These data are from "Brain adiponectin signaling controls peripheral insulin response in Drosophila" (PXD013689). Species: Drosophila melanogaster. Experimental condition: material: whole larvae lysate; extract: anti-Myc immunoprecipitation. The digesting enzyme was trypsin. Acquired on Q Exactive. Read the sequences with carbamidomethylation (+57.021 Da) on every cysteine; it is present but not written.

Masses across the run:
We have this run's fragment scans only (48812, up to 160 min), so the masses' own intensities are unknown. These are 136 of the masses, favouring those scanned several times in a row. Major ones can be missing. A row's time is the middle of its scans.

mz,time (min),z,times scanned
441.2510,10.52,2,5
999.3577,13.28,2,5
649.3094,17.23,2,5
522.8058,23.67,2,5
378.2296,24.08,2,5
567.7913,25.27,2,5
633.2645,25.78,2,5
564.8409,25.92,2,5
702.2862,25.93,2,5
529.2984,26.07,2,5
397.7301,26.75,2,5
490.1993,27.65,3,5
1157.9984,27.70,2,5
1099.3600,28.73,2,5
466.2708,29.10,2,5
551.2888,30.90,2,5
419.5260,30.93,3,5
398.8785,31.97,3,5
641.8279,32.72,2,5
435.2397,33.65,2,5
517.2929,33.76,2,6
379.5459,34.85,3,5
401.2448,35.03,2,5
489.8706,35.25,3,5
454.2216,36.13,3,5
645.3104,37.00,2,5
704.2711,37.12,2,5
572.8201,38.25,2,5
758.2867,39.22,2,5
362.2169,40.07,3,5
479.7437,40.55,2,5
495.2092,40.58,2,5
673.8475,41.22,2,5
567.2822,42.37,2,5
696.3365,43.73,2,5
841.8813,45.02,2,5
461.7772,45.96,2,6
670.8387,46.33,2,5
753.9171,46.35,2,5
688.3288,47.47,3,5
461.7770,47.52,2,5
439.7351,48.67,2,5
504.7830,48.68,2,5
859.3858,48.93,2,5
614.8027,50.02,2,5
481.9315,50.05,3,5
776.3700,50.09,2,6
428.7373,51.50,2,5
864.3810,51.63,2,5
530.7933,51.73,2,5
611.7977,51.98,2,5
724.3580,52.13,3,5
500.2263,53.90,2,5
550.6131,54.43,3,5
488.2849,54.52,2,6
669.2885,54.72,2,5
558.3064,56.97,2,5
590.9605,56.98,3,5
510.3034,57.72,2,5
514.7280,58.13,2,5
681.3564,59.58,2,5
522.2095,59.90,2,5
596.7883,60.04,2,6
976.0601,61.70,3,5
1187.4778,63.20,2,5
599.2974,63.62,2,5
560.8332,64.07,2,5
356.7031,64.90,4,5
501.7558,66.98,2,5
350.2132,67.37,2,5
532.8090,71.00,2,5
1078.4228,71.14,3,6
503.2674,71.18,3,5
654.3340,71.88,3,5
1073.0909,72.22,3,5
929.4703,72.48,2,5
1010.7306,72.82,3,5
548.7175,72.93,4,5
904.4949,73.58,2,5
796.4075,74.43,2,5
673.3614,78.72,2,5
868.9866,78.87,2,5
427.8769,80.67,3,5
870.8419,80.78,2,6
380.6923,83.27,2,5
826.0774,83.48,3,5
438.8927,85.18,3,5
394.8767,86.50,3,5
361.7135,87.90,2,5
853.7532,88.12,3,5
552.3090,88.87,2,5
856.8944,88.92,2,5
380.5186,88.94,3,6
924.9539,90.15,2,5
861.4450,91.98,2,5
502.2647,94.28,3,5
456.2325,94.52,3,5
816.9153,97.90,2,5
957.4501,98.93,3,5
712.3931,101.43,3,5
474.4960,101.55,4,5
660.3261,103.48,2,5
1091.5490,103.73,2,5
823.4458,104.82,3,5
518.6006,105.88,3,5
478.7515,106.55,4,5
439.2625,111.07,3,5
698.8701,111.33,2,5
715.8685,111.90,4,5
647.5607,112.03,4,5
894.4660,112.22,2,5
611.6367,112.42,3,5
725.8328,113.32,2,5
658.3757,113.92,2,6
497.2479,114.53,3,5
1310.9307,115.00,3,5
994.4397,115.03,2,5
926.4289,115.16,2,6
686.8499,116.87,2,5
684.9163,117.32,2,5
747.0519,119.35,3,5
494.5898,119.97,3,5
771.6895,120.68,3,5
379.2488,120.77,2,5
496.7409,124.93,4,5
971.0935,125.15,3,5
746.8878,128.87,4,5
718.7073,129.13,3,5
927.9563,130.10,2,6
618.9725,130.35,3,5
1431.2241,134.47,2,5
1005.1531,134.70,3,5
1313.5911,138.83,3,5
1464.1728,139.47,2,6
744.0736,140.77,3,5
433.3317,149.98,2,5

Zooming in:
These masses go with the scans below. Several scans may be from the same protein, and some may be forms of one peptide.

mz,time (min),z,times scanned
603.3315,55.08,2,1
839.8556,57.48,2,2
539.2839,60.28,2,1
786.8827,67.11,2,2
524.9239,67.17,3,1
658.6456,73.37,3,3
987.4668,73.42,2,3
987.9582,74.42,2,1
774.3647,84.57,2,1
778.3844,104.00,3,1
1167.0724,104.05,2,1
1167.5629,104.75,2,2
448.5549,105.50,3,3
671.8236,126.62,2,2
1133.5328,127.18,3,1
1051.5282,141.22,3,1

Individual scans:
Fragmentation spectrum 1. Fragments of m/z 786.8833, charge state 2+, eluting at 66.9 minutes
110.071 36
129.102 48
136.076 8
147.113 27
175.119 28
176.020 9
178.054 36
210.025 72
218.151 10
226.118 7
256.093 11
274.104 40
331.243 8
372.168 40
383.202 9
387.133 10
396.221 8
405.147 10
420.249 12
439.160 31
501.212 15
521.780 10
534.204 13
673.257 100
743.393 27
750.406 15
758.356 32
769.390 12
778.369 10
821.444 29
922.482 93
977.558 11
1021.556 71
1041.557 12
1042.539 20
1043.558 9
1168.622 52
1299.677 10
Peak identities: 129.102 (y1-H2O); 147.113 (y1); 218.151 (y2); 256.093 (b3-H2O); 274.104 (b3); 387.133 (b4-H2O); 405.147 (b4); 420.249 (y4); 534.204 (b5-H2O); 750.406 (y7); 778.369 (p-NH3(2+)); 821.444 (y8); 922.482 (y9); 1021.556 (y10); 1168.622 (y11); 1299.677 (y12)
Call: DGTMFVTASKDTTAK (firm)
Source protein: Eukaryotic translation initiation factor 3 subunit I (eIF3i, O02195)

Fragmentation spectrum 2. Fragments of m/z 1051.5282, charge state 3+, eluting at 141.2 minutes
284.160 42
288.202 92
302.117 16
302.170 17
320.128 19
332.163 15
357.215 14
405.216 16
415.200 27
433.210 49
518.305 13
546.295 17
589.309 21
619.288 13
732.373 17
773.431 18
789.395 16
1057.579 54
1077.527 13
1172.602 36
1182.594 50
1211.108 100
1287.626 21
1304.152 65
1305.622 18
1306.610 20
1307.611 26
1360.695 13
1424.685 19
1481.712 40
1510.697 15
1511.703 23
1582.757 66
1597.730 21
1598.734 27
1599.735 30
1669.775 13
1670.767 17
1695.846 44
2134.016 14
Peak identities: 284.160 (b3-H2O); 288.202 (y2); 302.117 (internal-TSM-H2O); 302.170 (b3); 320.128 (internal-TSM); 332.163 (internal-SML); 405.216 (a4); 415.200 (b4-H2O); 433.210 (b4); 546.295 (b5); 589.309 (y4); 732.373 (b6); 773.431 (y6); 789.395 (b7); 1057.579 (y9); 1077.527 (y19(2+)); 1172.602 (y10); 1182.594 (y21(2+)); 1211.108 (y22(2+)); 1287.626 (y11); 1304.152 (y23(2+)); 1360.695 (y24(2+)); 1424.685 (y12); 1481.712 (y13); 1582.757 (y14); 1695.846 (y15)
Call: ITSMLWGPLDETIITGHDN[Deamidated]GNIAIWDIR (firm)
Source protein: Eukaryotic translation initiation factor 3 subunit I (eIF3i, O02195)

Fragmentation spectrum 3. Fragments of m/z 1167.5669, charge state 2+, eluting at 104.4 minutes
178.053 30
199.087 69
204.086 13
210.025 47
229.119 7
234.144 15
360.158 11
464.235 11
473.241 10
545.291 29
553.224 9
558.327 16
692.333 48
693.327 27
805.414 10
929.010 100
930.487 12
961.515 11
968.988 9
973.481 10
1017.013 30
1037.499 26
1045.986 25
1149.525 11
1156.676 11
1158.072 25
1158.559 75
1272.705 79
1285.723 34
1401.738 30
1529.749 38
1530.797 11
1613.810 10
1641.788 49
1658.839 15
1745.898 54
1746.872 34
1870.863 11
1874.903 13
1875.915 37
Peak identities: 234.144 (y2); 464.235 (y4); 692.333 (y6); 805.414 (y7); 961.515 (y8); 973.481 (y17(2+)); 1017.013 (y18(2+)); 1158.072 (p-H2O(2+)); 1158.559 (p-NH3(2+)); 1272.705 (y11); 1401.738 (y12); 1613.810 (a15); 1641.788 (b15); 1658.839 (y14); 1745.898 (y15)
Call: NADSSLSEQEPTLRIPMTESK isolated at M+1 (good); alternatively N[Deamidated]ADSSLSEQEPTLRIPMTESK (speculative)
The extra dalton could be deamidation or an isotope peak.
Source protein: Eukaryotic translation initiation factor 3 subunit I (eIF3i, O02195)

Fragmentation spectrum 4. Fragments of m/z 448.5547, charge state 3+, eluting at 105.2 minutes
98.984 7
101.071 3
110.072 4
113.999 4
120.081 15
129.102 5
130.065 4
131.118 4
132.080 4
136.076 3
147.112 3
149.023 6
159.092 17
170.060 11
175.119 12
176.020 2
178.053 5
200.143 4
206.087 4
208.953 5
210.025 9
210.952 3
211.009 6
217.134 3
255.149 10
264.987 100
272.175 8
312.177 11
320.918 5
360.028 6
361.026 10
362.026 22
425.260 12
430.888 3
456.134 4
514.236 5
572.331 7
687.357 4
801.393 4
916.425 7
Peak identities: 101.071 (imm. Q); 110.072 (imm. H); 120.081 (imm. F); 159.092 (imm. W); 175.119 (y1); 272.175 (a2); 312.177 (y2); 425.260 (y3); 514.236 (y8-NH3(2+)); 572.331 (y4); 687.357 (y5); 801.393 (y6); 916.425 (y7)
Call: WLQDNDFLHR (firm)
Source protein: Adiponectin receptor protein (AdipoR, Q9VCY8)

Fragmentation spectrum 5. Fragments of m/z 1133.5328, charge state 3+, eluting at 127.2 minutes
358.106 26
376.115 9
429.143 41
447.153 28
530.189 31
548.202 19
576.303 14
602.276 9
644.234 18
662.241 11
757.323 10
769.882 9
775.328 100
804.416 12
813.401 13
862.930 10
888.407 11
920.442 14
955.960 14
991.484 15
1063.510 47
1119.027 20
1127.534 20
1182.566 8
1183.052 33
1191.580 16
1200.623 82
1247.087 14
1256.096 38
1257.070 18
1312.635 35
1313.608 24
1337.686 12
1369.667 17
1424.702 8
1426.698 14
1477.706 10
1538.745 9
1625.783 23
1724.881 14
Peak identities: 358.106 (b3-H2O); 376.115 (b3); 429.143 (b4-H2O); 447.153 (b4); 530.189 (b5-H2O); 548.202 (b5); 576.303 (y5); 644.234 (b6-H2O); 662.241 (b6); 757.323 (b7-H2O); 769.882 (y15(2+)); 775.328 (b7); 804.416 (y7); 813.401 (y16(2+)); 862.930 (y17(2+)); 888.407 (b8); 920.442 (y18(2+)); 955.960 (y19(2+)); 991.484 (y20(2+)); 1063.510 (y22(2+)); 1119.027 (y23-NH3(2+)); 1127.534 (y23(2+)); 1182.566 (y24-H2O(2+)); 1183.052 (y24-NH3(2+)); 1191.580 (y24(2+)); 1200.623 (y11); 1247.087 (y25-H2O(2+)); 1256.096 (y25(2+)); 1312.635 (y26(2+)); 1337.686 (y12); 1424.702 (y13); 1538.745 (y15); 1625.783 (y16); 1724.881 (y17)
Call: [Acetyl]-MDSATNLLEQQGSAADVSGGSHPAEVEVTTQAR (firm)
Source protein: Adiponectin receptor protein (AdipoR, Q9VCY8)

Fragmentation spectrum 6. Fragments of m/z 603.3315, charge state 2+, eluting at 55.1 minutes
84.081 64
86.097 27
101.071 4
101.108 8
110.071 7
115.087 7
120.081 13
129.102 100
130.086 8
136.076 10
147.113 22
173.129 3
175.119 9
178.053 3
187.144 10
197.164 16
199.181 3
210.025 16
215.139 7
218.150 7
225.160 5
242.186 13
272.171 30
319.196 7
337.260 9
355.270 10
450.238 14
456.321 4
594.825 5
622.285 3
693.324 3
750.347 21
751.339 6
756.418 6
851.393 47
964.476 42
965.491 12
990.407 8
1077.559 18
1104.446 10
Peak identities: 84.081 (imm. K-NH3); 86.097 (imm. L/I); 101.108 (a1); 129.102 (y1-H2O); 130.086 (y1-NH3); 147.113 (y1); 187.144 (internal-IT-CO); 215.139 (internal-IT); 218.150 (y2); 225.160 (b2-NH3); 242.186 (b2); 319.196 (y3); 337.260 (b3-H2O); 355.270 (b3); 450.238 (y4); 456.321 (b4); 622.285 (y6); 693.324 (y7); 750.347 (y8); 756.418 (b8); 851.393 (y9); 964.476 (y10); 1077.559 (y11)
Call: KLITGAGDMTAK (firm)
Source protein: Eukaryotic translation initiation factor 3 subunit I (eIF3i, O02195)

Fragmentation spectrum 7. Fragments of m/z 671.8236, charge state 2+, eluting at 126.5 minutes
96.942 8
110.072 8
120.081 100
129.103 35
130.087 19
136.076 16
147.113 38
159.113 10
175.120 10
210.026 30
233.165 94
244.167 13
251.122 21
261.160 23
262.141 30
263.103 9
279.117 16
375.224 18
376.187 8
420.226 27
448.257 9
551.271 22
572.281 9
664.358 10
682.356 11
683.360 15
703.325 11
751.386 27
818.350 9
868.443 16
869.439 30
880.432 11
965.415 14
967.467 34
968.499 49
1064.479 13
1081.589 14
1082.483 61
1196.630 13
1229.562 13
Peak identities: 120.081 (imm. F); 129.103 (y1-H2O); 130.087 (y1-NH3); 147.113 (y1); 233.165 (a2); 261.160 (b2); 263.103 (internal-FD); 376.187 (b3); 420.226 (y3); 551.271 (y4); 664.358 (y5); 751.386 (y6); 880.432 (y7); 967.467 (y8); 1064.479 (y9-H2O); 1082.483 (y9); 1229.562 (y10)
Call: LFDSESLMCLK (firm)
Source protein: Eukaryotic translation initiation factor 3 subunit I (eIF3i, O02195)

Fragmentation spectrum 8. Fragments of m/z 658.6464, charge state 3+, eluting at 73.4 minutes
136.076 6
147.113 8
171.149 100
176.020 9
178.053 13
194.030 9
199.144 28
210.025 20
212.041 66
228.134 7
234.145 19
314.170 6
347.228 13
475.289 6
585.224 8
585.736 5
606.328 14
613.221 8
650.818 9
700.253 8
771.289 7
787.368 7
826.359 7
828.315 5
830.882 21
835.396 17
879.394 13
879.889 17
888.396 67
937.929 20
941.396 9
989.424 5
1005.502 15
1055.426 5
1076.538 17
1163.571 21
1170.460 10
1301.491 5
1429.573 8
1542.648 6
Peak identities: 147.113 (y1); 171.149 (a2); 199.144 (b2); 228.134 (internal-IN); 234.145 (y2); 314.170 (b3); 347.228 (y3); 475.289 (y4); 606.328 (y5); 650.818 (y12(2+)); 787.368 (y15(2+)); 830.882 (y16(2+)); 835.396 (y7); 879.394 (y17-H2O(2+)); 879.889 (y17-NH3(2+)); 888.396 (y17(2+)); 937.929 (y18(2+)); 1005.502 (y9); 1076.538 (y10); 1163.571 (y11)
Call: VVDSGTDHSAGINDMQLSK (firm)
Source protein: Eukaryotic translation initiation factor 3 subunit I (eIF3i, O02195)

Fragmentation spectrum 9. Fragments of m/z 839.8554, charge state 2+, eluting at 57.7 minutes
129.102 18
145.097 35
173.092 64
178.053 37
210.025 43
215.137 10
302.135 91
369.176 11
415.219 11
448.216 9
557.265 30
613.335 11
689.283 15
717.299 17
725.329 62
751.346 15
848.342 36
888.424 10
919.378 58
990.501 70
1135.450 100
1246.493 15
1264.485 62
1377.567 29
Peak identities: 129.102 (y1-H2O); 145.097 (a2); 173.092 (b2); 302.135 (b3); 415.219 (b4); 557.265 (y5); 689.283 (y12(2+)); 717.299 (y6); 848.342 (y7); 919.378 (y8); 1135.450 (y10); 1246.493 (y11-H2O); 1264.485 (y11); 1377.567 (y12)
Call: TAELESEAMCHEGSK (firm)
Source protein: Coronin (coro, A0A0B4KEJ7)

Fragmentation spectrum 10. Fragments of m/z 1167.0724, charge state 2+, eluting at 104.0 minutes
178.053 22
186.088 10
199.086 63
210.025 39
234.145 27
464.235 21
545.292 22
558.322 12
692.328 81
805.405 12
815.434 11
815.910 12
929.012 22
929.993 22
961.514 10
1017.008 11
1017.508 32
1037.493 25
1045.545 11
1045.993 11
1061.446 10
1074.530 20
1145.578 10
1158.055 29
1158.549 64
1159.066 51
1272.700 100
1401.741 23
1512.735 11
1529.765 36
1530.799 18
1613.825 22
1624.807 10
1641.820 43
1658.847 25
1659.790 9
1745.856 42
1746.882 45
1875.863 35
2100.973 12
Peak identities: 186.088 (b2); 234.145 (y2); 464.235 (y4); 692.328 (y6); 805.405 (y7); 929.993 (y16(2+)); 961.514 (y8); 1017.008 (y18(2+)); 1061.446 (b10); 1074.530 (y19(2+)); 1158.055 (p-H2O(2+)); 1158.549 (p-NH3(2+)); 1272.700 (y11); 1401.741 (y12); 1641.820 (b15); 1658.847 (y14); 1745.856 (y15)
Call: NADSSLSEQEPTLRIPMTESK (firm)
Source protein: Eukaryotic translation initiation factor 3 subunit I (eIF3i, O02195)

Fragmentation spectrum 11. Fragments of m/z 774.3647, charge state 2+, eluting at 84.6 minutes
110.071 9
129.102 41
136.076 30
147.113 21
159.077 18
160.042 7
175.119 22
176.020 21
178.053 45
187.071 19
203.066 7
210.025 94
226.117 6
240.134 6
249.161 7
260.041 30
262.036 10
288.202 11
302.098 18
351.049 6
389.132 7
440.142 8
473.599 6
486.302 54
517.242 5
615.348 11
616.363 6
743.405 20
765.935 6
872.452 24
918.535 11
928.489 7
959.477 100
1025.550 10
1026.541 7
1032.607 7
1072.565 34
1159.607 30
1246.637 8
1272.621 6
Peak identities: 159.077 (a2); 175.119 (y1); 187.071 (b2); 203.066 (internal-DS); 288.202 (y2); 302.098 (b3); 389.132 (b4); 486.302 (y4); 615.348 (y5); 743.405 (y6); 872.452 (y7); 959.477 (y8); 1072.565 (y9); 1159.607 (y10); 1246.637 (y11)
Call: N[Deamidated]ADSSLSEQEPTLR (firm)
Source protein: Eukaryotic translation initiation factor 3 subunit I (eIF3i, O02195)

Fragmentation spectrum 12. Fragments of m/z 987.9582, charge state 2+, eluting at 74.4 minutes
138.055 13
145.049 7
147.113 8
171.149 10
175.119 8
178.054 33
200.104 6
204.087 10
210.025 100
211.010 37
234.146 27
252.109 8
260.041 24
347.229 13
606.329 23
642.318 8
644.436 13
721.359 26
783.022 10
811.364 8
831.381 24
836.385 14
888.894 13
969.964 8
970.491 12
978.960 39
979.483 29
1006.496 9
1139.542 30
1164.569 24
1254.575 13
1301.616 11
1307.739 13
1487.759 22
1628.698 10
Against scan 8, this peptide measures about 0.98 Da heavier. The peaks in common include that scan's y1, y2, y3 and y5. Moved by the same mass, divided by the ion's charge: scan 8's y7 to 836.385, y9 to 1006.496, y11 to 1164.569, y16(2+) to 831.381, y17(2+) to 888.894.
Peak identities: 147.113 (y1); 171.149 (a2); 234.146 (y2); 347.229 (y3); 606.329 (y5); 642.318 (y12-H2O(2+)); 721.359 (y6); 811.364 (b8); 831.381 (y16(2+)); 836.385 (y7); 888.894 (y17(2+)); 978.960 (p-H2O(2+)); 1006.496 (y9); 1139.542 (b12); 1164.569 (y11); 1254.575 (b13); 1301.616 (y12); 1628.698 (b16)
Call: VVDSGTDHSAGIN[Deamidated]DMQLSK (firm)
Source protein: Eukaryotic translation initiation factor 3 subunit I (eIF3i, O02195)

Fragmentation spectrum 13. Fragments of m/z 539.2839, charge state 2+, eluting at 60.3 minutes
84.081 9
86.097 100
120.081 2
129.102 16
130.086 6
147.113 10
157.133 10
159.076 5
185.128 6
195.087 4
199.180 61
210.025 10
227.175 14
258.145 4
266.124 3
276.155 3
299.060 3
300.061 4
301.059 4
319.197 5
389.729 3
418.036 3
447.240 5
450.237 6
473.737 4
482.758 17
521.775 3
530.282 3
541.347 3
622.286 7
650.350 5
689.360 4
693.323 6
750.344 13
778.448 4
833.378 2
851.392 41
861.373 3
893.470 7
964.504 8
Relative to scan 6, the neutral mass is about 128.10 Da lighter. The peaks in common include that scan's y1, y3, y4, y6, y7, y8 and y9. Shifted by that mass: scan 6's b3 to 227.175 (b2 here).
Peak identities: 84.081 (imm. K-NH3); 86.097 (imm. L/I); 129.102 (y1-H2O); 130.086 (y1-NH3); 147.113 (y1); 159.076 (internal-TG); 199.180 (a2); 227.175 (b2); 319.197 (y3); 450.237 (y4); 473.737 (y10-H2O(2+)); 530.282 (p-H2O(2+)); 622.286 (y6); 693.323 (y7); 750.344 (y8); 833.378 (y9-H2O); 851.392 (y9)
Call: LITGAGDMTAK (firm)
Source protein: Eukaryotic translation initiation factor 3 subunit I (eIF3i, O02195)
Likely interfering peptide: IADKNFLEK, charge 2, m/z 539.30; its peaks: 185.128 (b2); 276.155 (y2); 650.350 (y5); 689.360 (b6); 778.448 (y6); 893.470 (y7); 964.504 (y8)

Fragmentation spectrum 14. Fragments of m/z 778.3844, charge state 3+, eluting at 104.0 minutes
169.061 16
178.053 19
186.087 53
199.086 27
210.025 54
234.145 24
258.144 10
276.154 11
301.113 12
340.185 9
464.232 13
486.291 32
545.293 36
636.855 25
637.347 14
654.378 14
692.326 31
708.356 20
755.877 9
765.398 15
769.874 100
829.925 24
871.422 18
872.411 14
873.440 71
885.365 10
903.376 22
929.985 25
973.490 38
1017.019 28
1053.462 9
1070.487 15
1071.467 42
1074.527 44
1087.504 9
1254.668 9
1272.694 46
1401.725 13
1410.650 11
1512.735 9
The same neutral mass as scan 10, in a different charge state and at about the same time. Shared peaks include that scan's y2, y4, y6, y11, y12, y16(2+), y18(2+) and y19(2+).
Peak identities: 169.061 (b2-NH3); 186.087 (b2); 234.145 (y2); 301.113 (b3); 464.232 (y4); 636.855 (y11(2+)); 692.326 (y6); 765.398 (y13(2+)); 829.925 (y14(2+)); 873.440 (y15(2+)); 929.985 (y16(2+)); 973.490 (y17(2+)); 1017.019 (y18(2+)); 1074.527 (y19(2+)); 1254.668 (y11-H2O); 1272.694 (y11); 1401.725 (y12)
Call: NADSSLSEQEPTLRIPMTESK (firm)
Source protein: Eukaryotic translation initiation factor 3 subunit I (eIF3i, O02195)

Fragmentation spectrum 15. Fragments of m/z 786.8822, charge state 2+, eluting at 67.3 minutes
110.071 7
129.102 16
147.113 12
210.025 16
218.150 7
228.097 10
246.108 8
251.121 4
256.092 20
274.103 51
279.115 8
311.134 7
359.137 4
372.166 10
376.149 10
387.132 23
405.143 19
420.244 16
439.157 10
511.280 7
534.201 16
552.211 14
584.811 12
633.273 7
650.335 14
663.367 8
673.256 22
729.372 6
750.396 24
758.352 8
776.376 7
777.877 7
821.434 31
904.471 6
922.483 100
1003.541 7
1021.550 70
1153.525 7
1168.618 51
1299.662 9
The same precursor as scan 1 and at about the same time. Recurring here: that scan's y2, y4, y7, y8, y9, y10, y11 and y12.
Peak identities: 129.102 (y1-H2O); 147.113 (y1); 218.150 (y2); 246.108 (a3); 251.121 (internal-MF-CO); 256.092 (b3-H2O); 274.103 (b3); 279.115 (internal-MF); 387.132 (b4-H2O); 405.143 (b4); 420.244 (y4); 511.280 (y10(2+)); 534.201 (b5-H2O); 552.211 (b5); 584.811 (y11(2+)); 633.273 (b6-H2O); 650.335 (y12(2+)); 663.367 (y6); 729.372 (y14(2+)); 750.396 (y7); 777.877 (p-H2O(2+)); 821.434 (y8); 904.471 (y9-H2O); 922.483 (y9); 1003.541 (y10-H2O); 1021.550 (y10); 1153.525 (b11); 1168.618 (y11); 1299.662 (y12)
Call: DGTMFVTASKDTTAK (firm)
Source protein: Eukaryotic translation initiation factor 3 subunit I (eIF3i, O02195)

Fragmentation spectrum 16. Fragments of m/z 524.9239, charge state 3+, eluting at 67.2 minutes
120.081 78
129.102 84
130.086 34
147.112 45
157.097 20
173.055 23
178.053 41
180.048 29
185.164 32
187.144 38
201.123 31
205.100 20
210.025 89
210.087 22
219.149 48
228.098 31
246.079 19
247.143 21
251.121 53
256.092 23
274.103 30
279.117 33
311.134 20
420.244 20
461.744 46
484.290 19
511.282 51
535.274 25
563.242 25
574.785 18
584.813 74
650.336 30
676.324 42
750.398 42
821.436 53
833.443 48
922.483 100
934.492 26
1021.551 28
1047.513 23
Same neutral mass as scan 15, at another charge and at about the same time. Shared peaks include that scan's y4, y7, y8, y9, y10, y10(2+), y11(2+) and y12(2+).
Peak identities: 120.081 (imm. F); 129.102 (y1-H2O); 130.086 (y1-NH3); 147.112 (y1); 173.055 (b2); 201.123 (y2-NH3); 219.149 (internal-FV-CO); 247.143 (internal-FV); 251.121 (internal-MF-CO); 256.092 (b3-H2O); 274.103 (b3); 279.117 (internal-MF); 420.244 (y4); 461.744 (y9(2+)); 511.282 (y10(2+)); 535.274 (y5); 584.813 (y11(2+)); 650.336 (y12(2+)); 750.398 (y7); 821.436 (y8); 922.483 (y9); 1021.551 (y10)
Call: DGTMFVTASKDTTAK (firm)
Source protein: Eukaryotic translation initiation factor 3 subunit I (eIF3i, O02195)

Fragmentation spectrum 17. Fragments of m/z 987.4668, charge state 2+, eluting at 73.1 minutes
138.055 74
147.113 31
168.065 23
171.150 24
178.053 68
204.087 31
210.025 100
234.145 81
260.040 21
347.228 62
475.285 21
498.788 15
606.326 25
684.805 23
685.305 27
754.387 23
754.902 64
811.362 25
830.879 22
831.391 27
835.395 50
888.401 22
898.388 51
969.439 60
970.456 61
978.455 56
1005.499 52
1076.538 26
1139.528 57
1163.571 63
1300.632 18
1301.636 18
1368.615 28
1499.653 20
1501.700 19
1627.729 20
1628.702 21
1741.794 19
Same neutral mass as scan 8, in a different charge state and at about the same time. Recurring here: scan 8's y4, y5, y7, y9, y10, y11, y16(2+) and y17(2+).
Peak identities: 147.113 (y1); 171.150 (a2); 234.145 (y2); 347.228 (y3); 475.285 (y4); 606.326 (y5); 684.805 (b14(2+)); 685.305 (b14(2+) iso1); 811.362 (b8); 830.879 (y16(2+)); 835.395 (y7); 888.401 (y17(2+)); 898.388 (b9); 969.439 (b10); 978.455 (p-H2O(2+)); 1005.499 (y9); 1076.538 (y10); 1139.528 (b12); 1163.571 (y11); 1300.632 (y12); 1301.636 (y12 iso1); 1368.615 (b14); 1499.653 (b15); 1627.729 (b16)
Call: VVDSGTDHSAGINDMQLSK (firm)
Source protein: Eukaryotic translation initiation factor 3 subunit I (eIF3i, O02195)

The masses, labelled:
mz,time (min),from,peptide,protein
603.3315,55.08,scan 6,KLITGAGDMTAK,eIF3i
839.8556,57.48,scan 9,TAELESEAMCHEGSK,coro
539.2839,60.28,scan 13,LITGAGDMTAK,eIF3i
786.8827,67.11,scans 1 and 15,DGTMFVTASKDTTAK,eIF3i
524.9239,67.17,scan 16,DGTMFVTASKDTTAK,eIF3i
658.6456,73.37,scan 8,VVDSGTDHSAGINDMQLSK,eIF3i
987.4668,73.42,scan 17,VVDSGTDHSAGINDMQLSK,eIF3i
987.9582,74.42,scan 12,VVDSGTDHSAGIN[Deamidated]DMQLSK,eIF3i
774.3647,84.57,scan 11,N[Deamidated]ADSSLSEQEPTLR,eIF3i
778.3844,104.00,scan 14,NADSSLSEQEPTLRIPMTESK,eIF3i
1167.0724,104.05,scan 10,NADSSLSEQEPTLRIPMTESK,eIF3i
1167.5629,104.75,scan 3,NADSSLSEQEPTLRIPMTESK isolated at M+1,eIF3i
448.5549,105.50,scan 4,WLQDNDFLHR,AdipoR
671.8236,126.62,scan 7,LFDSESLMCLK,eIF3i
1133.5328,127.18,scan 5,[Acetyl]-MDSATNLLEQQGSAADVSGGSHPAEVEVTTQAR,AdipoR
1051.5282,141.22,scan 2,ITSMLWGPLDETIITGHDN[Deamidated]GNIAIWDIR,eIF3i

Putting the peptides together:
- Scans 1, 2, 3, 6, 7, 8, 10, 11, 12, 13, 14, 15, 16 and 17: 8 peptides of Eukaryotic translation initiation factor 3 subunit I (eIF3i, O02195). These scans cover residues 66-77, 129-177 and 182-226 of its 326 residues.
- Scans 4 and 5: 2 peptides of Adiponectin receptor protein (AdipoR, Q9VCY8). These scans cover residues 1-33 and 172-181 of its 444 residues.